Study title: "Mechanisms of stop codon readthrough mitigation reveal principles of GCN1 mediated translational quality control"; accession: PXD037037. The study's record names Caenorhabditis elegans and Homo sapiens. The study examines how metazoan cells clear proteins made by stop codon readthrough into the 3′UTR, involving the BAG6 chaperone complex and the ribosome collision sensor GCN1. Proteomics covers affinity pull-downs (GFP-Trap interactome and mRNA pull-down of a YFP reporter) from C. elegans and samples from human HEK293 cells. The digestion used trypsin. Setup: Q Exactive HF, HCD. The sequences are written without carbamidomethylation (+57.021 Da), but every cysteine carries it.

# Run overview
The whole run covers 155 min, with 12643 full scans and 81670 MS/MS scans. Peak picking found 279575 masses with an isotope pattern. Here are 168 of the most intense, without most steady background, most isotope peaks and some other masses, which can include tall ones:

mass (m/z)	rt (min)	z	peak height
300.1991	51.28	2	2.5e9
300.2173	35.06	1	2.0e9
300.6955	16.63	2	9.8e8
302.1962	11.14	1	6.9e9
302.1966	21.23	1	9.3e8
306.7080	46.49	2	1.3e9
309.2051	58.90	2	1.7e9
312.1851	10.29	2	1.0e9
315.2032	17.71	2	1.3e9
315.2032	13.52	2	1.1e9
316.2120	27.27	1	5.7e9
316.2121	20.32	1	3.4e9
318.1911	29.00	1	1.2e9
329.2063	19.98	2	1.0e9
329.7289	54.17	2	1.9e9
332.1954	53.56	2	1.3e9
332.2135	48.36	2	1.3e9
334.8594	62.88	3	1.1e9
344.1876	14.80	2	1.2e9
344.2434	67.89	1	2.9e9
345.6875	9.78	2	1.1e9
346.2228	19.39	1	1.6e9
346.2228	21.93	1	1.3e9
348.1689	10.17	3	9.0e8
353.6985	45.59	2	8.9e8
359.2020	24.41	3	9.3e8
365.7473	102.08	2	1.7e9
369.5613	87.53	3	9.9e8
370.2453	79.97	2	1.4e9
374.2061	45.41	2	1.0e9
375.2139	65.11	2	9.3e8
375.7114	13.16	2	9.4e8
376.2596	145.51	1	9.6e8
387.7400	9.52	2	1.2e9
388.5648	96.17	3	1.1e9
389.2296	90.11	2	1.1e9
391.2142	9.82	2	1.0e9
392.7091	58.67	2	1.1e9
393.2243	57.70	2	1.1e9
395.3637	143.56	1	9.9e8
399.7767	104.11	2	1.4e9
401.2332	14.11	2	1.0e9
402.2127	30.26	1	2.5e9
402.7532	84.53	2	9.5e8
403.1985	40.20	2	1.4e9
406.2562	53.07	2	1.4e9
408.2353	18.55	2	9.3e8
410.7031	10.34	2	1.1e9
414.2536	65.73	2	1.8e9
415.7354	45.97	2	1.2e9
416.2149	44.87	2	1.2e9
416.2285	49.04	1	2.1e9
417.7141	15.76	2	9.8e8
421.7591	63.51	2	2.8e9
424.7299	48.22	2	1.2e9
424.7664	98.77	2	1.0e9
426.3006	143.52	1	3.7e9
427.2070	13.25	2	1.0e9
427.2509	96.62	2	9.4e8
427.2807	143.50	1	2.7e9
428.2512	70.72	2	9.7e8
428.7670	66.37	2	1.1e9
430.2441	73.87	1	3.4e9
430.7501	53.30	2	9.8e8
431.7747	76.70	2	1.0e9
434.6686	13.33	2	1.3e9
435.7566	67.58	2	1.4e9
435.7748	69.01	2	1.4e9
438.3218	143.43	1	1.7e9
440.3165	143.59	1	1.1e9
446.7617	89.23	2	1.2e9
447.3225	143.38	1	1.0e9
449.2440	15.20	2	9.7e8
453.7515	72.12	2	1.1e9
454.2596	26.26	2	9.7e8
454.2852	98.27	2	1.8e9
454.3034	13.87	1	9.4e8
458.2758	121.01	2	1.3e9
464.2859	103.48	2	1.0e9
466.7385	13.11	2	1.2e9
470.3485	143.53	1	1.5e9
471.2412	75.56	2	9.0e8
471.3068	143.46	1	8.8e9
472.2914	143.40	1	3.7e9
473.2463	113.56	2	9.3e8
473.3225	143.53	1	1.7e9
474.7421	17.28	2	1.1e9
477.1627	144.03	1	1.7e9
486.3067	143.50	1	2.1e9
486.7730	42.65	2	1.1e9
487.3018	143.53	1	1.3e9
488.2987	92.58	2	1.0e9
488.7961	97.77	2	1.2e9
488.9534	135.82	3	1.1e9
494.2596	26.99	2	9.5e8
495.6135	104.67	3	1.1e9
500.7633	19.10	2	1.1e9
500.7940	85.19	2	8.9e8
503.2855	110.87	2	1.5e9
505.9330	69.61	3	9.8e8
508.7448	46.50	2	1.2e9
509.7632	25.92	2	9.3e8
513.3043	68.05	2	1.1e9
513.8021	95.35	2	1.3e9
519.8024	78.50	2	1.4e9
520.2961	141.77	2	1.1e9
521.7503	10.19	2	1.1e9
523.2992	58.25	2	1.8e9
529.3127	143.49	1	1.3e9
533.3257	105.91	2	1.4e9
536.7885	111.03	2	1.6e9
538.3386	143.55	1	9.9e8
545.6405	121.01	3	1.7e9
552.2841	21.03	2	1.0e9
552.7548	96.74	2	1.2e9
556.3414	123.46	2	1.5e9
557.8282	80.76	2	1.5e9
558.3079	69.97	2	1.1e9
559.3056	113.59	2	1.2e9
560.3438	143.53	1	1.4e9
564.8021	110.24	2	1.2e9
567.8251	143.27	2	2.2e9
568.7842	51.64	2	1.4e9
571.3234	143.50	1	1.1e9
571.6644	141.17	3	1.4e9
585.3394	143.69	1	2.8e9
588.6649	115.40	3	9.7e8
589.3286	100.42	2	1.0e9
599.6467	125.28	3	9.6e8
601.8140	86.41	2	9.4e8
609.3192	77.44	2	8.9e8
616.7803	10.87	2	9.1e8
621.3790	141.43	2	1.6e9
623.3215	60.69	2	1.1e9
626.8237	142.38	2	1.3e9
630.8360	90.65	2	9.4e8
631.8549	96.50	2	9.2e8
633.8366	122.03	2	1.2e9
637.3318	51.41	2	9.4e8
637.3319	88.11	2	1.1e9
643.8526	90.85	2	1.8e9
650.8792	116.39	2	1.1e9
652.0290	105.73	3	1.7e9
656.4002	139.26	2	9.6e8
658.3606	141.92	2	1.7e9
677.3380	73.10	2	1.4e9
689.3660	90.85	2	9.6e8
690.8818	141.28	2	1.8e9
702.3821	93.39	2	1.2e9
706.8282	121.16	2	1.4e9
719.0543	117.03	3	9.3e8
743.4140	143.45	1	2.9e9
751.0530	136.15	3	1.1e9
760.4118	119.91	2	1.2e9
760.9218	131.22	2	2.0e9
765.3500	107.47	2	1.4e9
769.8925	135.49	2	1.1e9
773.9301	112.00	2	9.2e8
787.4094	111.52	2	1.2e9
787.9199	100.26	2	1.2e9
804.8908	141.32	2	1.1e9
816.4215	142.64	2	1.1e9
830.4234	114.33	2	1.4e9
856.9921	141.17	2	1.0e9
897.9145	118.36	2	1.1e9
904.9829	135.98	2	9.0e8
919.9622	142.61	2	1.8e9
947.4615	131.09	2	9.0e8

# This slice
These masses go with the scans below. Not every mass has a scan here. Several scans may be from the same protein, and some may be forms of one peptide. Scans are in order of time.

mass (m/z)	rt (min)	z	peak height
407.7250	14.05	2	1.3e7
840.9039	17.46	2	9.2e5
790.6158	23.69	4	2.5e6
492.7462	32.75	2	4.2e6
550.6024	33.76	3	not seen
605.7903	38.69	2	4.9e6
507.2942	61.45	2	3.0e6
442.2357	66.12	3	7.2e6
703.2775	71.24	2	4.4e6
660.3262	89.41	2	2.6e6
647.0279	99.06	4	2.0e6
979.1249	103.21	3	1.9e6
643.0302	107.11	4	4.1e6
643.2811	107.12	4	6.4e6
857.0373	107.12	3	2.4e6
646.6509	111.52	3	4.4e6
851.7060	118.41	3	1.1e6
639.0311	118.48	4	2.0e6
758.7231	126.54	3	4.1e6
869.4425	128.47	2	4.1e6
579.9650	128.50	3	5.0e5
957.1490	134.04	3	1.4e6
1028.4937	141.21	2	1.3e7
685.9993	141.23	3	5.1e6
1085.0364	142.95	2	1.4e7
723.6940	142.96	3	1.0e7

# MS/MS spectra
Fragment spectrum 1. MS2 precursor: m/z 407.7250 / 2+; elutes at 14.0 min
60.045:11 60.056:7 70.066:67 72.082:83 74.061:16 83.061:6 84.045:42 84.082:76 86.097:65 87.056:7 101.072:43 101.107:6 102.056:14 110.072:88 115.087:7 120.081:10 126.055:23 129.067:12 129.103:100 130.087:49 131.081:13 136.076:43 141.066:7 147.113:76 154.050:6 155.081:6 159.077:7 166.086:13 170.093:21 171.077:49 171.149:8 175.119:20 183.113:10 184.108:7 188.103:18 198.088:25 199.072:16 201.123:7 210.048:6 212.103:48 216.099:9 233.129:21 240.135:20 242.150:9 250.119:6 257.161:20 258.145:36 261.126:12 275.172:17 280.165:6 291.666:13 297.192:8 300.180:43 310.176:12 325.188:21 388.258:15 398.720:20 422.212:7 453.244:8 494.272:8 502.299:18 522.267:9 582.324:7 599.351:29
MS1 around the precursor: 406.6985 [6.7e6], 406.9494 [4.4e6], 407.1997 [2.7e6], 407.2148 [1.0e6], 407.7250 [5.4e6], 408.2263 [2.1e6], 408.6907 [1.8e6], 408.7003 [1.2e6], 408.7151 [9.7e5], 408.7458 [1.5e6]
Interpretation: QSPNIQK [secure, 99%]
Protein: 4-coumarate--CoA ligase (acs-14, Q19339)
Explained peaks:
immonium S	60.045
immonium P	70.066
immonium Q-NH3	84.045
immonium K-NH3	84.082
immonium L/I	86.097
immonium N	87.056
a1	101.072
immonium K	101.107
y1-H2O	129.103
y1-NH3	130.087
y1	147.113
a2	188.103
b2-H2O	198.088
b2-NH3	199.072
b2	216.099
y2-H2O	257.161
y2-NH3	258.145
y2	275.172
y5-NH3++	291.666
y5++	300.180
internal-PNI	325.188
y3	388.258
precursor-H2O++	398.720
internal-PNIQ	453.244
y4	502.299
b5-H2O	522.267
y5-NH3	582.324
y5	599.351

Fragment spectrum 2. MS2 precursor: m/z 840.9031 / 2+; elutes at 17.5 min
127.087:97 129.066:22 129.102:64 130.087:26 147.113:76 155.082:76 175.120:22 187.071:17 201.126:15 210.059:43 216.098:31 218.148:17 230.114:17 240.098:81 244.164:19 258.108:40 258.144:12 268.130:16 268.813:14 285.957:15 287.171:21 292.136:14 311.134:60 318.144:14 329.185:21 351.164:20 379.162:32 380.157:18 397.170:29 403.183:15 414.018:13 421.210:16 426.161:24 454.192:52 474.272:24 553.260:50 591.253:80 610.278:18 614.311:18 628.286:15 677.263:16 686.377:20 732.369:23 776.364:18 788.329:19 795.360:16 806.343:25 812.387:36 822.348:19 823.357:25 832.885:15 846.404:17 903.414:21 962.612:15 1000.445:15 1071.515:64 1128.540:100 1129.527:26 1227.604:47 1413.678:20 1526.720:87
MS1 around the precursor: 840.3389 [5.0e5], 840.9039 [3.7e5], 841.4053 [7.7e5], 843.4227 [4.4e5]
Interpretation: GPP[Oxidation]GEVGPAGP[Oxidation]SGDNGRK [favoured, 75%]
Protein: Nematode cuticle collagen N-terminal domain-containing protein (col-140, Q19813), if the peptide is right
Explained peaks:
a2	127.087
internal-AG	129.066
y1-H2O	129.102
y1-NH3	130.087
y1	147.113
b2	155.082
internal-GE	187.071
internal-GP[Oxidation]S-H2O	240.098
internal-GP[Oxidation]S	258.108
b3	268.130
internal-PP[Oxidation]GE	397.170
b5	454.192
y4	474.272
b6	553.260
b7	610.278
y13++	614.311
y17++	812.387
y8	846.404
y9	903.414
y11	1071.515
y12	1128.540
y13	1227.604
y15	1413.678
y16	1526.720

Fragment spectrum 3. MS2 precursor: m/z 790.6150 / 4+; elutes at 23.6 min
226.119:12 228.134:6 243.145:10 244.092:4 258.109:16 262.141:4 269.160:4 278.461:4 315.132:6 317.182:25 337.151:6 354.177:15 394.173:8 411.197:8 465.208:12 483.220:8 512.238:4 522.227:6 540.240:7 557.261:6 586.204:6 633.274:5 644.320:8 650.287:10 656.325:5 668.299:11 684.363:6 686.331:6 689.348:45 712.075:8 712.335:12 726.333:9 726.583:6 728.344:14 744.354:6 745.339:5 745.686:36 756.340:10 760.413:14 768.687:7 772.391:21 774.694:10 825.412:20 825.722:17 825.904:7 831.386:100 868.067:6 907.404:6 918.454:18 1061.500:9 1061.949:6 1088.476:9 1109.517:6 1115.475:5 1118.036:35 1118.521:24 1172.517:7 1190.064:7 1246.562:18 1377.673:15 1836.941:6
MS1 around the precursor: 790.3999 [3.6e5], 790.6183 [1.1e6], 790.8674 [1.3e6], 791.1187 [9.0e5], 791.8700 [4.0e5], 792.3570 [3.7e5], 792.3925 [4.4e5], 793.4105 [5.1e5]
Interpretation: GEAGPAGQP[Oxidation]GSP[Oxidation]GNDGESGKPGNAGRP[Oxidation]GPP[Oxidation]GAP[Oxidation]GK [outside chance, 20%]; GEAGPAGQP[Oxidation]GSP[Oxidation]GNDGESGKP[Oxidation]GNAGRP[Oxidation]GPPGAP[Oxidation]GK [outside chance, 5%]; GEAGPAGQP[Oxidation]GSP[Oxidation]GNDGESGKP[Oxidation]GNAGRPGPP[Oxidation]GAP[Oxidation]GK [outside chance, 5%]
Positional isomers that this scan does not fully resolve.
Protein: Nematode cuticle collagen N-terminal domain-containing protein (col-140, Q19813), if the peptide is right
Explained peaks (best match):
internal-AGP	226.119
b3	258.109
b4	315.132
y3	317.182
internal-PAGQ	354.177
b5-H2O	394.173
b6-H2O	465.208
b6	483.220
b7-H2O	522.227
b7	540.240
b8-H2O	650.287
b8	668.299
y15++	689.348
y24+++	745.686
y25+++	774.694
y9	825.412
y27+++	831.386
b29+++	868.067
b11-H2O	907.404
y20++	918.454
y23++	1061.500
y24-NH3++	1109.517
y24++	1118.036
y26++	1190.064
y27++	1246.562
y15	1377.673

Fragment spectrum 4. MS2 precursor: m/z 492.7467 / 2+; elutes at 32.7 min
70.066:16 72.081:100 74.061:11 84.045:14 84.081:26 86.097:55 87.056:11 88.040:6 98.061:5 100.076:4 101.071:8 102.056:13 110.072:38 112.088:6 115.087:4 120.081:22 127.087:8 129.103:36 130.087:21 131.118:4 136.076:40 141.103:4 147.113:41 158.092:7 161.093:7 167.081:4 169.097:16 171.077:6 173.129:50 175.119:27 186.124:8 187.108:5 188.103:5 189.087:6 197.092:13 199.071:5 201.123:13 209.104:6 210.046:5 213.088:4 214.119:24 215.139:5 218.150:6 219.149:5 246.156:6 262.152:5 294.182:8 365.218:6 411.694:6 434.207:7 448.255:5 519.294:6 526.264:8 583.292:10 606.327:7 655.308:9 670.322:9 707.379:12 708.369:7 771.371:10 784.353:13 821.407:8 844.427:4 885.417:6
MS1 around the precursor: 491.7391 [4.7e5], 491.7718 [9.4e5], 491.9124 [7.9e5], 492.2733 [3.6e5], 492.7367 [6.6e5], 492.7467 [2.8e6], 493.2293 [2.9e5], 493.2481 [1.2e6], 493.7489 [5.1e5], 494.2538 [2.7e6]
Interpretation: VNTSAM[Oxidation]AFK [secure, 99%]
Protein: CPN-1 (cpn-1, G5EFB5)
Explained peaks:
immonium V	72.081
immonium T	74.061
immonium K-NH3	84.081
immonium N	87.056
immonium F	120.081
y1-H2O	129.103
y1-NH3	130.087
y1	147.113
a2	186.124
b2-NH3	197.092
b2	214.119
y2	294.182
y3	365.218
y8-H2O++	434.207
y4-CH4SO	448.255
y5-CH4SO	519.294
y5	583.292
y6-CH4SO	606.327
y6	670.322
y7	771.371
y8	885.417

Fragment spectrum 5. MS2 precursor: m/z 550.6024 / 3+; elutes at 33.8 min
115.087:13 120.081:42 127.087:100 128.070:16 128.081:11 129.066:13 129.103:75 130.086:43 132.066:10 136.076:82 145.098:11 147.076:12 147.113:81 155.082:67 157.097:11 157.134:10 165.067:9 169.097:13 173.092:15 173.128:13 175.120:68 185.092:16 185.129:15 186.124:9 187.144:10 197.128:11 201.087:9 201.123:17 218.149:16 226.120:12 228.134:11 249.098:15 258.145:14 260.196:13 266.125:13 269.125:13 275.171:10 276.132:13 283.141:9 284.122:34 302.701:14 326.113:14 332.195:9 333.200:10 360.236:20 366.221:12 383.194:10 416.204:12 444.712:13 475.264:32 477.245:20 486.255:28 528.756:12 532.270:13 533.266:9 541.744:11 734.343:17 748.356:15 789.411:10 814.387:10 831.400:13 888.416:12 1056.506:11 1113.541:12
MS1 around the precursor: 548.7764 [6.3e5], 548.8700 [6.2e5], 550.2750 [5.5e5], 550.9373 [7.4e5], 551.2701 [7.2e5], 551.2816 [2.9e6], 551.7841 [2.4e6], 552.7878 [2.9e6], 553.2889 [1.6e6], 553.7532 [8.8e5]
Interpretation: GPPGEVGPAGPSGDN[Deamidated]GRK [secure, 98%]
Protein: Nematode cuticle collagen N-terminal domain-containing protein (col-140, Q19813)
Explained peaks:
a2	127.087
y1-H2O	129.103
y1-NH3	130.086
y1	147.113
b2	155.082
internal-GPA	226.120
internal-GPAG	283.141
internal-PGE	284.122
y3	360.236
internal-PGEV	383.194
y8++	416.204
y9++	444.712
y4	475.264
y11++	528.756
y7	734.343
y16++	748.356
y8	831.400
y9	888.416
y11	1056.506
y12	1113.541

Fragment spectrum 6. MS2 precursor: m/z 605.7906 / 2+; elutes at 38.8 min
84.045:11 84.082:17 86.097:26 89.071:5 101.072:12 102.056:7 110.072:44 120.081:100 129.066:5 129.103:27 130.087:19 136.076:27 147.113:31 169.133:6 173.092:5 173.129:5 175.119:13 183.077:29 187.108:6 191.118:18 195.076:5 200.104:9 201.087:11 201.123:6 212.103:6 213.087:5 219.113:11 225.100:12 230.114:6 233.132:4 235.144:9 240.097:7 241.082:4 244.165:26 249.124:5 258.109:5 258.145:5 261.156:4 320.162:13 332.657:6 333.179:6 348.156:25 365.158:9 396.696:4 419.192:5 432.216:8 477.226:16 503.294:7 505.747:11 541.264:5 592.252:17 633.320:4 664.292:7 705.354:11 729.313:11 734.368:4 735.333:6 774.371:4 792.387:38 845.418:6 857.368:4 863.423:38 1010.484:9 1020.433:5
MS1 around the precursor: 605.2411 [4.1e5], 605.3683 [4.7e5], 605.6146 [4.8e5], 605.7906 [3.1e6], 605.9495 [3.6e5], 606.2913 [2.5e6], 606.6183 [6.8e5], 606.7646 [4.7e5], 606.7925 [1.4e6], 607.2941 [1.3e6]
Interpretation: [Acetyl]-SAFASSDRAEK [secure, 99%]
Protein: CPN-1 (cpn-1, G5EFB5)
Explained peaks:
immonium E-H2O	84.045
immonium K-NH3	84.082
a1	102.056
immonium F	120.081
y1-H2O	129.103
y1-NH3	130.087
y1	147.113
a2	173.092
b2-H2O	183.077
internal-AF-CO	191.118
b2	201.087
internal-AF	219.113
y2-H2O	258.145
a3	320.162
b3	348.156
y7++	396.696
b4	419.192
y8++	432.216
y4	503.294
y9++	505.747
y10++	541.264
y6	705.354
y7-H2O	774.371
y7	792.387
y8-H2O	845.418
y8	863.423
y9	1010.484

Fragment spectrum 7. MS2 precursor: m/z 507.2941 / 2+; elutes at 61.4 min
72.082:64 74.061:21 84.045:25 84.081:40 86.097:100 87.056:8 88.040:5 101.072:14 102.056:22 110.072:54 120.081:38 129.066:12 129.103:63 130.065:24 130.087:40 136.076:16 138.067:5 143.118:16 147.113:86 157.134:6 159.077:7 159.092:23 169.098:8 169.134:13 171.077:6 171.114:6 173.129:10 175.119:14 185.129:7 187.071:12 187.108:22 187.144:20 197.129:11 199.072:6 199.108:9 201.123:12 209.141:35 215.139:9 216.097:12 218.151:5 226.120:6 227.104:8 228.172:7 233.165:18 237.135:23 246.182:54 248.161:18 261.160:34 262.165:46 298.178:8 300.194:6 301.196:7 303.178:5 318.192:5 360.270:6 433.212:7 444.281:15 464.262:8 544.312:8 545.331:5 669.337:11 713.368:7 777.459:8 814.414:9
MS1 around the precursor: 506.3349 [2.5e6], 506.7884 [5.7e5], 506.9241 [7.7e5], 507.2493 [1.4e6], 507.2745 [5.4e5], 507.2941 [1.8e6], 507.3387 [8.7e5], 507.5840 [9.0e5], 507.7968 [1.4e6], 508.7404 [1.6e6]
Interpretation: HVVFGEVVK [probable, 95%]
Protein: Peptidyl-prolyl cis-trans isomerase 9 (cyn-9, Q09637)
Explained peaks:
immonium V	72.082
immonium E-H2O	84.045
immonium K-NH3	84.081
immonium E	102.056
immonium H	110.072
immonium F	120.081
y1-H2O	129.103
y1-NH3	130.087
y1	147.113
a2	209.141
y2-H2O	228.172
b2	237.135
y2	246.182
b3-H2O	318.192
internal-VFGE	433.212
b6	669.337
y7	777.459

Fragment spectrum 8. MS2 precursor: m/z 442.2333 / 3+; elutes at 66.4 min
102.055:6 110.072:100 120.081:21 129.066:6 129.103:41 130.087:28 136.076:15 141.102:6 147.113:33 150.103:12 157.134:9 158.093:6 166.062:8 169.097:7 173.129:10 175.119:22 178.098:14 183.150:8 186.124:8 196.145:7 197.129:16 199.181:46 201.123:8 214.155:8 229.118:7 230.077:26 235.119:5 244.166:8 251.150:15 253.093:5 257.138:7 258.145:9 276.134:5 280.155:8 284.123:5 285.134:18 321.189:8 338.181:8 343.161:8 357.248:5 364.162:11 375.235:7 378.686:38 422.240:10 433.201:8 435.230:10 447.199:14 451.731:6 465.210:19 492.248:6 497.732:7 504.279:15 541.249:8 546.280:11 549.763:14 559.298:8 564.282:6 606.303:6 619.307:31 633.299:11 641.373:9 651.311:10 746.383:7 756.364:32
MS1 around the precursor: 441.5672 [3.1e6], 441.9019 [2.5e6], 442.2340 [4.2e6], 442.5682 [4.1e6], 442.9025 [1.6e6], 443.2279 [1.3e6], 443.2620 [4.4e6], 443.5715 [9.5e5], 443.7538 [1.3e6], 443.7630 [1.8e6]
Interpretation: LIDNLHDESLR [secure, 99%]
Protein: Dynactin subunit 1 (dnc-1, E2JKZ0)
Explained peaks:
immonium E	102.055
immonium H	110.072
y1-NH3	158.093
y1	175.119
a2	199.181
internal-IDN	343.161
y3	375.235
y6++	378.686
y7++	435.230
y8++	492.248
y4	504.279
y9-NH3++	541.249
y9++	549.763
y10++	606.303
y5	619.307
y6	756.364

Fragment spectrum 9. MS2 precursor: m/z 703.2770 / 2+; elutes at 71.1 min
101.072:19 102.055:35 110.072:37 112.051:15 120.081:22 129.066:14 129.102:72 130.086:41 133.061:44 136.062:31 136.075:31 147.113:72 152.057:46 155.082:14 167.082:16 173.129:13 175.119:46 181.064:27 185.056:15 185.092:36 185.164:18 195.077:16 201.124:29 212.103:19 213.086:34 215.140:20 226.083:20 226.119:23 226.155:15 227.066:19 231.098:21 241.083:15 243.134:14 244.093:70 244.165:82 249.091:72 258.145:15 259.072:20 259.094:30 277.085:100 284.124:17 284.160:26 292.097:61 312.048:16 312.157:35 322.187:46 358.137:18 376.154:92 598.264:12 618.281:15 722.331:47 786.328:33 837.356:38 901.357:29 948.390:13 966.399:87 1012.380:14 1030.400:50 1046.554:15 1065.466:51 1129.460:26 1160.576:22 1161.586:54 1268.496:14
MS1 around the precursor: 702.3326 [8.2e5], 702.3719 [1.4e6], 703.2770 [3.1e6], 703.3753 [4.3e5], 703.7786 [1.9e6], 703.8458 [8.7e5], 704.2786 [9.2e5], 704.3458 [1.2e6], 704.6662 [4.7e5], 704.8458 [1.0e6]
Interpretation: M[Oxidation]EVEDGMM[Oxidation]EFR [probable, 90%]; M[Oxidation]EVEDGM[Oxidation]MEFR [outside chance, 10%]
Positional isomers that this scan does not fully resolve.
Protein: Nematode cuticle collagen N-terminal domain-containing protein (col-140, Q19813)
Explained peaks (best match):
immonium E	102.055
immonium F	120.081
y1	175.119
b2-CH4SO	213.086
a2	249.091
b2-H2O	259.072
b2	277.085
b3-CH4SO	312.157
y2	322.187
b3	376.154
y4	598.264
y6-CH4SO	722.331
y6	786.328
y7-CH4SO	837.356
y7	901.357
y8-CH4SO	966.399
y8-H2O	1012.380
y8	1030.400
y9-CH4SO	1065.466
y9	1129.460

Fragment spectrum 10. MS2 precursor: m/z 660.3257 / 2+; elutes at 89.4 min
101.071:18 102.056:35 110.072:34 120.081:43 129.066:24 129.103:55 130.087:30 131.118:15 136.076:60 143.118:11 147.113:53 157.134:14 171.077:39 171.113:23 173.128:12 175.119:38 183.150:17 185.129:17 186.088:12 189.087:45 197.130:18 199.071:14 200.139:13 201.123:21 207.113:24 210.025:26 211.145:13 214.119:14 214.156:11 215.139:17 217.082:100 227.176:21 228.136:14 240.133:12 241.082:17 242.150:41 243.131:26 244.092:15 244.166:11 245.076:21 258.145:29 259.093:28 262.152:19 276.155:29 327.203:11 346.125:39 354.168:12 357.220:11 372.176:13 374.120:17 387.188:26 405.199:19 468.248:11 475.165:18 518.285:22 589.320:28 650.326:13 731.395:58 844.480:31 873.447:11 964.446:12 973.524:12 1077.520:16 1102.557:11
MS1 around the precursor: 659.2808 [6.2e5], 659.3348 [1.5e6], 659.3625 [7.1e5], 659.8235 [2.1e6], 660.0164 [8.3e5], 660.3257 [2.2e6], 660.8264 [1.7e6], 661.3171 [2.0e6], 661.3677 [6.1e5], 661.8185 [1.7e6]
Interpretation: TDEELAAALEEK isolated at M+1 [secure, 99%]
Protein: Peptidyl-prolyl cis-trans isomerase 9 (cyn-9, Q09637)
Explained peaks:
immonium E	102.056
y1-H2O	129.103
y1-NH3	130.087
y1	147.113
a2	189.087
b2-H2O	199.071
internal-AAA	214.119
b2	217.082
y2-H2O	258.145
y2	276.155
internal-LAAA	327.203
b3	346.125
internal-EEL-H2O	354.168
internal-EEL	372.176
internal-DEE	374.120
y3-H2O	387.188
y3	405.199
b4	475.165
y4	518.285
y5	589.320
y7	731.395
y8	844.480
y9	973.524
y10	1102.557

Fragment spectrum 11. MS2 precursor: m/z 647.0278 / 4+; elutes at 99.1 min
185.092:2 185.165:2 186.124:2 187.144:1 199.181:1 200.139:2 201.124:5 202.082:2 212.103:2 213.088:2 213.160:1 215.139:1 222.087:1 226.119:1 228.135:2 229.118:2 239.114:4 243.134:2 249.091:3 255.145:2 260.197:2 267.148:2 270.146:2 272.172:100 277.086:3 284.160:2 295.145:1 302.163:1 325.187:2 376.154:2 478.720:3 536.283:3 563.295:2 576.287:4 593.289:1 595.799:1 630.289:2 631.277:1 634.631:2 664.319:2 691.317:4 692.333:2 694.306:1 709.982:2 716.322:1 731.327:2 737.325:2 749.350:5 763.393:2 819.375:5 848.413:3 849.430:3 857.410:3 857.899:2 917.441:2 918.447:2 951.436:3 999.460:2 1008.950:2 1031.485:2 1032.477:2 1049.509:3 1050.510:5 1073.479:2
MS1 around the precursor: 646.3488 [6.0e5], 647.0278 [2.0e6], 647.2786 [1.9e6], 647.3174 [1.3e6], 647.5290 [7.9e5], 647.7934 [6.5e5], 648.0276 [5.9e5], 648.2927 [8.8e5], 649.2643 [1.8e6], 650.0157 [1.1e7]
Interpretation: M[Oxidation]EVEDGMM[Oxidation]EFREIHQDTWNR [uncertain, 45%]; M[Oxidation]EVEDGM[Oxidation]MEFREIHQDTWNR [uncertain, 45%]
Positional isomers that this scan does not fully resolve.
Protein: Nematode cuticle collagen N-terminal domain-containing protein (col-140, Q19813)
Explained peaks (best match):
b2-CH4SO	213.088
a2	249.091
b2	277.086
b3	376.154
y7++	478.720
y4	576.287
y5	691.317
y16+++	694.306
y17+++	737.325
y6	819.375

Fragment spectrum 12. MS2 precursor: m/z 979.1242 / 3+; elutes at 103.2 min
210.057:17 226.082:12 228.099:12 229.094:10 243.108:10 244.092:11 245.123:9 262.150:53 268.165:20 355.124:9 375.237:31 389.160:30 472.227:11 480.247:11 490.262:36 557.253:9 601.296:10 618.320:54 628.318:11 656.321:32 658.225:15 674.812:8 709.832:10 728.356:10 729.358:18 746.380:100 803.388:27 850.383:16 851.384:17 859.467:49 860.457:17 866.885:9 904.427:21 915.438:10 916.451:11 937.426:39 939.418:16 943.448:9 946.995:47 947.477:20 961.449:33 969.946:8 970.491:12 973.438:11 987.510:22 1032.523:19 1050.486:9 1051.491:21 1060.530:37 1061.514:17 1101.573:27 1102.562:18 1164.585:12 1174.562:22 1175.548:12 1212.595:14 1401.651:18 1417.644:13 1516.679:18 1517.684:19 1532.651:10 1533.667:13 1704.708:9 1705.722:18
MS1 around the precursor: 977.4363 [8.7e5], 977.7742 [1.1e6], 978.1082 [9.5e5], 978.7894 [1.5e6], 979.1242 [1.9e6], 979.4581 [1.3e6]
Interpretation: CARPAVFTGVN[Deamidated]NEDGDQNQIQQDISR isolated at M+2 [probable, 85%]
Protein: Probable protein phosphatase 2C T23F11.1 (ppm-2, P49596)
Explained peaks:
internal-NE-H2O	226.082
internal-QN	243.108
internal-NE	244.092
y2-NH3	245.123
y2	262.150
internal-PAV	268.165
y3	375.237
b9-NH3++	472.227
y4	490.262
y5-NH3	601.296
y5	618.320
y6-H2O	728.356
y6-NH3	729.358
y6	746.380
y7	859.467
b9-NH3	943.448
y8-NH3	970.491
y8	987.510
y9	1101.573
b11	1174.562
y10-NH3	1212.595
y12	1401.651
b13	1417.644
y13	1516.679
y13 13C	1517.684
b14	1532.651
b14 13C	1533.667
b16	1704.708
b16 13C	1705.722

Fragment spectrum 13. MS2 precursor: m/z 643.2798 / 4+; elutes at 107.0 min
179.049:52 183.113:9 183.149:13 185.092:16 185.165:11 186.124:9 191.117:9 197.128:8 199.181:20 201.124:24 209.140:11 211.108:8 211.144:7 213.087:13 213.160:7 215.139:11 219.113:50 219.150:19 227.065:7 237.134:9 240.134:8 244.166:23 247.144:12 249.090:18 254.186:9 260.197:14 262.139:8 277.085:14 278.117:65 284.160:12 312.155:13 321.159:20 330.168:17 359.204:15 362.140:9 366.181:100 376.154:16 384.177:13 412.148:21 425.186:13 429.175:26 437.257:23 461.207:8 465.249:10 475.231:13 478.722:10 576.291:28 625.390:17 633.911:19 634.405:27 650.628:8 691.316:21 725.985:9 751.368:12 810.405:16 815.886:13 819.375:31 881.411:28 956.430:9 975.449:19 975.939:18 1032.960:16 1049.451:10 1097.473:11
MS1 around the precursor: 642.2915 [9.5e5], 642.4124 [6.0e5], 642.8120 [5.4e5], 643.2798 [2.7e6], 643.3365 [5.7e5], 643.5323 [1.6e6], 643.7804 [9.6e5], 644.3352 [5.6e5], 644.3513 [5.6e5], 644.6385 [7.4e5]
Interpretation: M[Oxidation]EVEDGMMEFREIHQDTWNR isolated at M+1 [secure, 99%]
Protein: Nematode cuticle collagen N-terminal domain-containing protein (col-140, Q19813)
Explained peaks:
b2-CH4SO	213.087
a2	249.090
b2	277.085
b3-CH4SO	312.155
b3	376.154
y7++	478.722
y4	576.291
y15+++	650.628
y5	691.316
y11++	751.368
y12++	815.886
y6	819.375
y13++	881.411
y7	956.430
y15++	975.449
y16++	1032.960
y17++	1097.473

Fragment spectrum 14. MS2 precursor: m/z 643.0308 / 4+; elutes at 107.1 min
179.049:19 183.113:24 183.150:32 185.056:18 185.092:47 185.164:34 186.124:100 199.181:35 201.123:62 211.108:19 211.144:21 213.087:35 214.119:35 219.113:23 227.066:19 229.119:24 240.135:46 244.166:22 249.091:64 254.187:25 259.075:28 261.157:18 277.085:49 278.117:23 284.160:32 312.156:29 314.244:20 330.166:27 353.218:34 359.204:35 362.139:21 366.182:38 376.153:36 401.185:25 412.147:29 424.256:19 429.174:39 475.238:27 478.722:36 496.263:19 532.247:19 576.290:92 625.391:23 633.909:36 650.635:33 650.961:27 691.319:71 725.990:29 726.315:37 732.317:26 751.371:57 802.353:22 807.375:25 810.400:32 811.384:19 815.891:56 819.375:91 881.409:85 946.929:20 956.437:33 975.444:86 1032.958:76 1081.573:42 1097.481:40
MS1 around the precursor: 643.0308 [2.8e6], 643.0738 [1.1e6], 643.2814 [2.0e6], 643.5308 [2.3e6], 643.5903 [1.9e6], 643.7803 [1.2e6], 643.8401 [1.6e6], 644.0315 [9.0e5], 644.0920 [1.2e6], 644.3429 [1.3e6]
Interpretation: M[Oxidation]EVEDGMMEFREIHQDTWNR [secure, 99%]
Protein: Nematode cuticle collagen N-terminal domain-containing protein (col-140, Q19813)
Explained peaks:
internal-EV-CO	201.123
internal-EV-H2O	211.108
b2-CH4SO	213.087
internal-EV	229.119
a2	249.091
b2-H2O	259.075
b2	277.085
b3-CH4SO	312.156
b3	376.153
y6-H2O++	401.185
y3	475.238
y7++	478.722
y4	576.290
y15+++	650.635
y5	691.319
y11++	751.371
y6-NH3	802.353
y12-NH3++	807.375
y12++	815.891
y6	819.375
y13++	881.409
y14++	946.929
y7	956.437
y15++	975.444
y16++	1032.958
y17++	1097.481

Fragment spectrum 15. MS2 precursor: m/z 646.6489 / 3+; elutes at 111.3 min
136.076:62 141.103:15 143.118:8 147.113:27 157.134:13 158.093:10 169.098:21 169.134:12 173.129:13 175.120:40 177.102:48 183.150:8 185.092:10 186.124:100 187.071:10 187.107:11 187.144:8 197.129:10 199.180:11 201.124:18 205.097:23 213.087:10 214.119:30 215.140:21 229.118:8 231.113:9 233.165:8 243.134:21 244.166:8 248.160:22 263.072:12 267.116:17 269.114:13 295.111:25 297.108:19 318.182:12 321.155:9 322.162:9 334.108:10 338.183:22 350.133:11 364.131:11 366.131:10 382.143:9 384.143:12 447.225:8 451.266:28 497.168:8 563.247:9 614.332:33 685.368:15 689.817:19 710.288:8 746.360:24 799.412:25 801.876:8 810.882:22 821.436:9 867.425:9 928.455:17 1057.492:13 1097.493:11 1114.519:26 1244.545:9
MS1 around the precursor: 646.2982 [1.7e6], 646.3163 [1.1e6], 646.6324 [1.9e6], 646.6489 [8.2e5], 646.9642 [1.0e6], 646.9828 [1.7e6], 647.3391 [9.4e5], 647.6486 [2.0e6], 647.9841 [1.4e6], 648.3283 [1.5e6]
Interpretation: GFLELDQQMRVDEETK [probable, 90%]
Protein: Probable protein phosphatase 2C T23F11.1 (ppm-2, P49596)
Explained peaks:
y1	147.113
a2	177.102
b2	205.097
y2	248.160
b3	318.182
b4	447.225
y11++	689.817
y12++	746.360
y13-H2O++	801.876
y13++	810.882
y14++	867.425

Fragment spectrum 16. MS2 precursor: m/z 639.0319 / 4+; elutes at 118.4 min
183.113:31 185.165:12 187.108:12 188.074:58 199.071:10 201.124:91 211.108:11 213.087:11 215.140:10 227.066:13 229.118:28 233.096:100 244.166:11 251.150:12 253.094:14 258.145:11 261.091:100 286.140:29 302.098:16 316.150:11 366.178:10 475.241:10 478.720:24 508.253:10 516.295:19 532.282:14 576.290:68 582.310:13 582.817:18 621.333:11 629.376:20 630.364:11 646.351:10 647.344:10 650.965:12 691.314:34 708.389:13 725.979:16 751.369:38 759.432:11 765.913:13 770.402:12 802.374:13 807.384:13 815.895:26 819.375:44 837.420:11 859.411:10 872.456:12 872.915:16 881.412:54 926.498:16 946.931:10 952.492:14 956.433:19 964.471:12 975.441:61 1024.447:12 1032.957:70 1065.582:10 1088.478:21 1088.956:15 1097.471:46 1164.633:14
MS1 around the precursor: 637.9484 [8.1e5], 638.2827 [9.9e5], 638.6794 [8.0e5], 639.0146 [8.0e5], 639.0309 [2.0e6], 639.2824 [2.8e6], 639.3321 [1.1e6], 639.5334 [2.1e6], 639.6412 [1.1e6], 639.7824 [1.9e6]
Against scan 14, this peptide measures about 16.00 Da lighter. Recurring here: scan 14's y7++, y11++, y12++, y13++, y14++, y15++, y16++ and y17++. Shifted by that mass: that scan's b2 to 261.091.
Interpretation: MEVEDGMMEFREIHQDTWNR [secure, 99%]
Protein: Nematode cuticle collagen N-terminal domain-containing protein (col-140, Q19813)
Explained peaks:
internal-EV-CO	201.124
internal-EV-H2O	211.108
internal-EV	229.118
a2	233.096
internal-IH	251.150
b2	261.091
internal-EDG	302.098
y3	475.241
y7++	478.720
internal-EIHQ	508.253
y4	576.290
y5	691.314
y11++	751.369
y12-NH3++	807.384
y12++	815.895
y6	819.375
y13++	881.412
y14++	946.931
y7	956.433
y15++	975.441
y16-NH3++	1024.447
y16++	1032.957
y17-H2O++	1088.478
y17-NH3++	1088.956
y17++	1097.471

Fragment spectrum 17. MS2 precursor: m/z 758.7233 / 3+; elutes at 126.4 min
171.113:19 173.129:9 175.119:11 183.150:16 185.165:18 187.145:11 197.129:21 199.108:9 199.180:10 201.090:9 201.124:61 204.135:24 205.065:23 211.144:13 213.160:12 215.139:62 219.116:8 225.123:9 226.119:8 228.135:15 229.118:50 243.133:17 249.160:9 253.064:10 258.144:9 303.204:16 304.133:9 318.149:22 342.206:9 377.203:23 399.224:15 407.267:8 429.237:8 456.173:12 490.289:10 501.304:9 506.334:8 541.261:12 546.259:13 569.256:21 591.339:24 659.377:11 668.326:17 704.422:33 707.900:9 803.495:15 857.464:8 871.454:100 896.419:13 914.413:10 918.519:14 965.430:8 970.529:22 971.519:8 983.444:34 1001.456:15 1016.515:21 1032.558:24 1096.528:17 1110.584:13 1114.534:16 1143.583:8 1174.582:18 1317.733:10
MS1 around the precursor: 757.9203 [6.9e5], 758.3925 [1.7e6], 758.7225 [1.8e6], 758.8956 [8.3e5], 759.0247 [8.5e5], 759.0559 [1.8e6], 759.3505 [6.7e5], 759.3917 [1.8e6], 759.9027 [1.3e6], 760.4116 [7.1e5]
Interpretation: ELAEERADSLQNDVLTLTEK [secure, 99%]
Protein: Dynactin subunit 1 (dnc-1, E2JKZ0)
Explained peaks:
a2	215.139
b2-H2O	225.123
b2	243.133
y2-H2O	258.144
y3	377.203
internal-DVLT	429.237
y4	490.289
y5	591.339
y6	704.422
y7	803.495
b8-H2O	896.419
b8	914.413
y8	918.519
b9-H2O	983.444
b9	1001.456
y18++	1016.515
y9	1032.558
b10-H2O	1096.528
b10	1114.534
y10-NH3	1143.583

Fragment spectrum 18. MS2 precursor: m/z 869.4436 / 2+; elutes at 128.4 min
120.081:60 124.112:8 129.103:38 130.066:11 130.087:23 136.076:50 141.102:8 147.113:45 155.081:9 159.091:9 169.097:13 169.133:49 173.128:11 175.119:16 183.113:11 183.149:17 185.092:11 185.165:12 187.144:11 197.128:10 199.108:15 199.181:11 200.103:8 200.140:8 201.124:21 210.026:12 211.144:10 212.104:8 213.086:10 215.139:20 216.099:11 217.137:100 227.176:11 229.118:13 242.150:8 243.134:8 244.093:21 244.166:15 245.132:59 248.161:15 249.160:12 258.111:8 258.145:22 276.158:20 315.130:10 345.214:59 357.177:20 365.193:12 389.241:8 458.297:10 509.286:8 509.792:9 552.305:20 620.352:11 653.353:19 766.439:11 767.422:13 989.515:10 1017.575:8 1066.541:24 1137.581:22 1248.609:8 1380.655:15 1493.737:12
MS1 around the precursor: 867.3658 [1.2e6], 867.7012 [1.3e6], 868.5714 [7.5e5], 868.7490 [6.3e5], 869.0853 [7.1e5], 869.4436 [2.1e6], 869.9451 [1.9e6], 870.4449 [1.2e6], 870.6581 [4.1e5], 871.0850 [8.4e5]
Interpretation: IMLDQAGNELTYIEK [secure, 99%]
Protein: Serine/threonine-protein kinase plk-1 (plk-1, P34331)
Explained peaks:
y1-H2O	129.103
y1-NH3	130.087
immonium Y	136.076
y1	147.113
a2	217.137
b2	245.132
y2-H2O	258.145
y2	276.158
internal-DQA	315.130
internal-LDQ	357.177
y3	389.241
y4	552.305
y5	653.353
y6	766.439
y9	1066.541
y10	1137.581
y11-NH3	1248.609
y12	1380.655
y13	1493.737

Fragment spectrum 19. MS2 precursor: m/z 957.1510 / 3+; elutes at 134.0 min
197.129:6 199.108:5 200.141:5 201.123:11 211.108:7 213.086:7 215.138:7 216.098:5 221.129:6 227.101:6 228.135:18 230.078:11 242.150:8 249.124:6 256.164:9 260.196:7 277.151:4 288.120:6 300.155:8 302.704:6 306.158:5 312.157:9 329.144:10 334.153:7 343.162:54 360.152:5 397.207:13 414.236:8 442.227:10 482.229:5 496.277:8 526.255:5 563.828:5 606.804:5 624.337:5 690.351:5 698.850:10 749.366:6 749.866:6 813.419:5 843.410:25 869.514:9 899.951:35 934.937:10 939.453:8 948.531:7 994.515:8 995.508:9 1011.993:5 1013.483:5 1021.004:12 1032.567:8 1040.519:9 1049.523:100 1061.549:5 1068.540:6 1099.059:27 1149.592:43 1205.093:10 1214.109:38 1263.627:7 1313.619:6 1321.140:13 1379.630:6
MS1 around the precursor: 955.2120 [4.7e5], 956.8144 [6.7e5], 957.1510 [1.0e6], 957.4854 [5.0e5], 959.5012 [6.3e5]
Interpretation: LNDVETVGEIISTTPSTSSVESSGFRR isolated at M+1 [probable, 90%]
Protein: Plus3 domain-containing protein (B0041.8, Q95R19)
Explained peaks:
internal-TP	199.108
a2	200.141
internal-TV	201.123
b2-NH3	211.108
b2	228.135
internal-ND	230.078
internal-GEI	300.155
internal-NDV	329.144
b3	343.162
a4	414.236
b4	442.227
y11++	606.804
y13++	698.850
y14++	749.366
y14++ 13C	749.866
y16++	843.410
y17++	899.951
b9-H2O	939.453
y19-H2O++	1011.993
y19++	1021.004
y20-H2O++	1040.519
y20++	1049.523
y21++	1099.059
y22++	1149.592
y23-H2O++	1205.093
y23++	1214.109
y24++	1263.627
y25++	1321.140
y13-NH3	1379.630

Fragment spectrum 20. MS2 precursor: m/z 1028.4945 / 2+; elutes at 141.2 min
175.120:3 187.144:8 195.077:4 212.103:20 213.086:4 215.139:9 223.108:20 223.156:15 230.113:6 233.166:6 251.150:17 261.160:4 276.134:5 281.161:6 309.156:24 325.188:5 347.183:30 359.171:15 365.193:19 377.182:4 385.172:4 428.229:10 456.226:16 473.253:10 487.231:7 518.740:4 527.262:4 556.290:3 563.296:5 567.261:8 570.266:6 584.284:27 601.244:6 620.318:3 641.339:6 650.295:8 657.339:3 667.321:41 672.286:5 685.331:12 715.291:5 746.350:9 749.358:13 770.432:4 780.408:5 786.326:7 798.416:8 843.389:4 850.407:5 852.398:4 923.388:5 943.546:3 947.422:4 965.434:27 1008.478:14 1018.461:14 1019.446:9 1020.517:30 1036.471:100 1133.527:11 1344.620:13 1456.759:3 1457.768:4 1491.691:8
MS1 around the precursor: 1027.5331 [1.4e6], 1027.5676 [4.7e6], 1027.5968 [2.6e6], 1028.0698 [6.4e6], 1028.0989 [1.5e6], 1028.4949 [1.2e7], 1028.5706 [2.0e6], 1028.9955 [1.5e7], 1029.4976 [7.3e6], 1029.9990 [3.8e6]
Interpretation: HINPTGETDAPPNFQTLFG [secure, 99%]
Protein: Nematode cuticle collagen N-terminal domain-containing protein (col-140, Q19813)
Explained peaks:
internal-TL-CO	187.144
internal-NP	212.103
internal-TL	215.139
y2	223.108
a2	223.156
internal-QT	230.113
internal-LF-CO	233.166
b2	251.150
internal-LF	261.160
internal-FQ	276.134
internal-PPN	309.156
internal-INP	325.188
b3-H2O	347.183
internal-PNF	359.171
b3	365.193
internal-FQT	377.182
internal-PTGE	385.172
internal-PPNF	456.226
internal-PNFQ	487.231
b10++	518.740
b5	563.296
b11++	567.261
internal-PPNFQ	584.284
internal-PTGETD	601.244
b6	620.318
internal-PPNFQT	685.331
b14++	746.350
b7	749.358
b8	850.407
b16-NH3++	852.398
b9-H2O	947.422
b9	965.434
a10	1008.478
b10-H2O	1018.461
b10-NH3	1019.446
y9	1020.517
b10	1036.471
b11	1133.527
b13	1344.620
b14	1491.691

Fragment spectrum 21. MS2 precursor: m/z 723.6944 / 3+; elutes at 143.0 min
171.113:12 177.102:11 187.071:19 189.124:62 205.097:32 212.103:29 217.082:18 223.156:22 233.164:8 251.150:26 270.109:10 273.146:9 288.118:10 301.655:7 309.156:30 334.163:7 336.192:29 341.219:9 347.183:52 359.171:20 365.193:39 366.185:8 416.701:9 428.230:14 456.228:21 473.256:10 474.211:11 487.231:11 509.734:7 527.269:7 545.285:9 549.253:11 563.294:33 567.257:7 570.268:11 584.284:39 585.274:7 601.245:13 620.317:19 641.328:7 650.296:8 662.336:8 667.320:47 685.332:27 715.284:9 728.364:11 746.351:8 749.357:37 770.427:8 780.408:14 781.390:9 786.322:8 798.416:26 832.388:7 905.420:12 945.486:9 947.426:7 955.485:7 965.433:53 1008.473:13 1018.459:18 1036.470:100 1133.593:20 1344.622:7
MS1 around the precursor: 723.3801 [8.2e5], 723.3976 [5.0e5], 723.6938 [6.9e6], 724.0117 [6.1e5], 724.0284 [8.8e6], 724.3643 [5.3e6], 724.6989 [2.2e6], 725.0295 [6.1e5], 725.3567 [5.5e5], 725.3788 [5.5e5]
Compared with scan 20, the neutral mass is about 113.09 Da heavier. Recurring here: that scan's b3, b5, b6, b7, b9, b10, b13 and b14++. Shifted by that mass: that scan's y2 to 336.192 (y3 here), y9 to 1133.593 (y10 here).
Interpretation: HINPTGETDAPPNFQTLFGI [secure, 99%]
Protein: Nematode cuticle collagen N-terminal domain-containing protein (col-140, Q19813)
Explained peaks:
y2-H2O	171.113
internal-FG-CO	177.102
internal-GE	187.071
y2	189.124
internal-FG	205.097
internal-NP	212.103
internal-TD	217.082
a2	223.156
b2	251.150
internal-TGE-H2O	270.109
b5-H2O++	273.146
internal-TGE	288.118
b6-H2O++	301.655
internal-PPN	309.156
y3	336.192
b3-H2O	347.183
internal-PNF	359.171
b3	365.193
b8-H2O++	416.701
b9-H2O++	474.211
internal-PNFQ	487.231
b10-H2O++	509.734
b5-H2O	545.285
b5	563.294
internal-PPNFQ	584.284
internal-PTGETD	601.245
b6	620.317
internal-PPNFQT	685.332
b14++	746.351
b7	749.357
b8-H2O	832.388
b9-H2O	947.426
b9	965.433
a10	1008.473
b10-H2O	1018.459
b10	1036.470
y10	1133.593
b13	1344.622

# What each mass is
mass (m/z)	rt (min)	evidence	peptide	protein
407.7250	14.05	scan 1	QSPNIQK	acs-14
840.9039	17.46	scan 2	GPP[Oxidation]GEVGPAGP[Oxidation]SGDNGRK (uncertain)	col-140, if the peptide is right
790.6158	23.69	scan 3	GEAGPAGQP[Oxidation]GSP[Oxidation]GNDGESGKPGNAGRP[Oxidation]GPP[Oxidation]GAP[Oxidation]GK (only a guess)	col-140, if the peptide is right
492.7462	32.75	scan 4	VNTSAM[Oxidation]AFK	cpn-1
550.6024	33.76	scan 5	GPPGEVGPAGPSGDN[Deamidated]GRK	col-140
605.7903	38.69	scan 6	[Acetyl]-SAFASSDRAEK	cpn-1
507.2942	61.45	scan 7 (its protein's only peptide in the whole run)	HVVFGEVVK	cyn-9 (rests on one peptide)
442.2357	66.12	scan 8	LIDNLHDESLR	dnc-1
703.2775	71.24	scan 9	M[Oxidation]EVEDGMM[Oxidation]EFR (site uncertain)	col-140
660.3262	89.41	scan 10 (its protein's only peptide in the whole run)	TDEELAAALEEK isolated at M+1	cyn-9 (rests on one peptide)
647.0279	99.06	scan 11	M[Oxidation]EVEDGMM[Oxidation]EFREIHQDTWNR (site uncertain)	col-140
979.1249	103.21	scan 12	CARPAVFTGVN[Deamidated]NEDGDQNQIQQDISR isolated at M+2	ppm-2
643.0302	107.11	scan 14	M[Oxidation]EVEDGMMEFREIHQDTWNR	col-140
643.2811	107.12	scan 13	M[Oxidation]EVEDGMMEFREIHQDTWNR isolated at M+1	col-140
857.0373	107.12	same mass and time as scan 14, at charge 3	M[Oxidation]EVEDGMMEFREIHQDTWNR	col-140
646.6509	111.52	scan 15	GFLELDQQMRVDEETK	ppm-2
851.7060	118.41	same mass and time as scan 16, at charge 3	MEVEDGMMEFREIHQDTWNR	col-140
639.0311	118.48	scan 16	MEVEDGMMEFREIHQDTWNR	col-140
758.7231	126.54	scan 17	ELAEERADSLQNDVLTLTEK	dnc-1
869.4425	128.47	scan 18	IMLDQAGNELTYIEK	plk-1
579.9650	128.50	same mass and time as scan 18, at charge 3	IMLDQAGNELTYIEK	plk-1
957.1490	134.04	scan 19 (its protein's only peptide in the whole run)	LNDVETVGEIISTTPSTSSVESSGFRR isolated at M+1	Plus3 domain-containing protein (Q95R19) (rests on one peptide)
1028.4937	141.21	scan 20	HINPTGETDAPPNFQTLFG	col-140
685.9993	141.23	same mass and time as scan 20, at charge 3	HINPTGETDAPPNFQTLFG	col-140
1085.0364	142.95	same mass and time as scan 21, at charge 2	HINPTGETDAPPNFQTLFGI	col-140
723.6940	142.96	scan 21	HINPTGETDAPPNFQTLFGI	col-140

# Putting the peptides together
- Scans 4 and 6: 2 peptides of CPN-1 (cpn-1, G5EFB5). These scans cover residues 2-12 and 81-89 of its 192 residues.
- Scans 5, 9, 11, 13, 14, 16, 20 and 21: 5 peptides of Nematode cuticle collagen N-terminal domain-containing protein (col-140, Q19813). These scans cover residues 35-54, 59-78 and 154-171 of its 289 residues. Scans 2 and 3 may belong here too.
- Scans 7 and 10: 2 peptides of Peptidyl-prolyl cis-trans isomerase 9 (cyn-9, Q09637). These scans cover residues 135-143 and 183-194 of its 309 residues.
- Scans 8 and 17: 2 peptides of Dynactin subunit 1 (dnc-1, E2JKZ0). These scans cover residues 414-433 and 1250-1260 of its 1351 residues.
- Scans 12 and 15: 2 peptides of Probable protein phosphatase 2C T23F11.1 (ppm-2, P49596). These scans cover residues 96-111 and 299-324 of its 356 residues.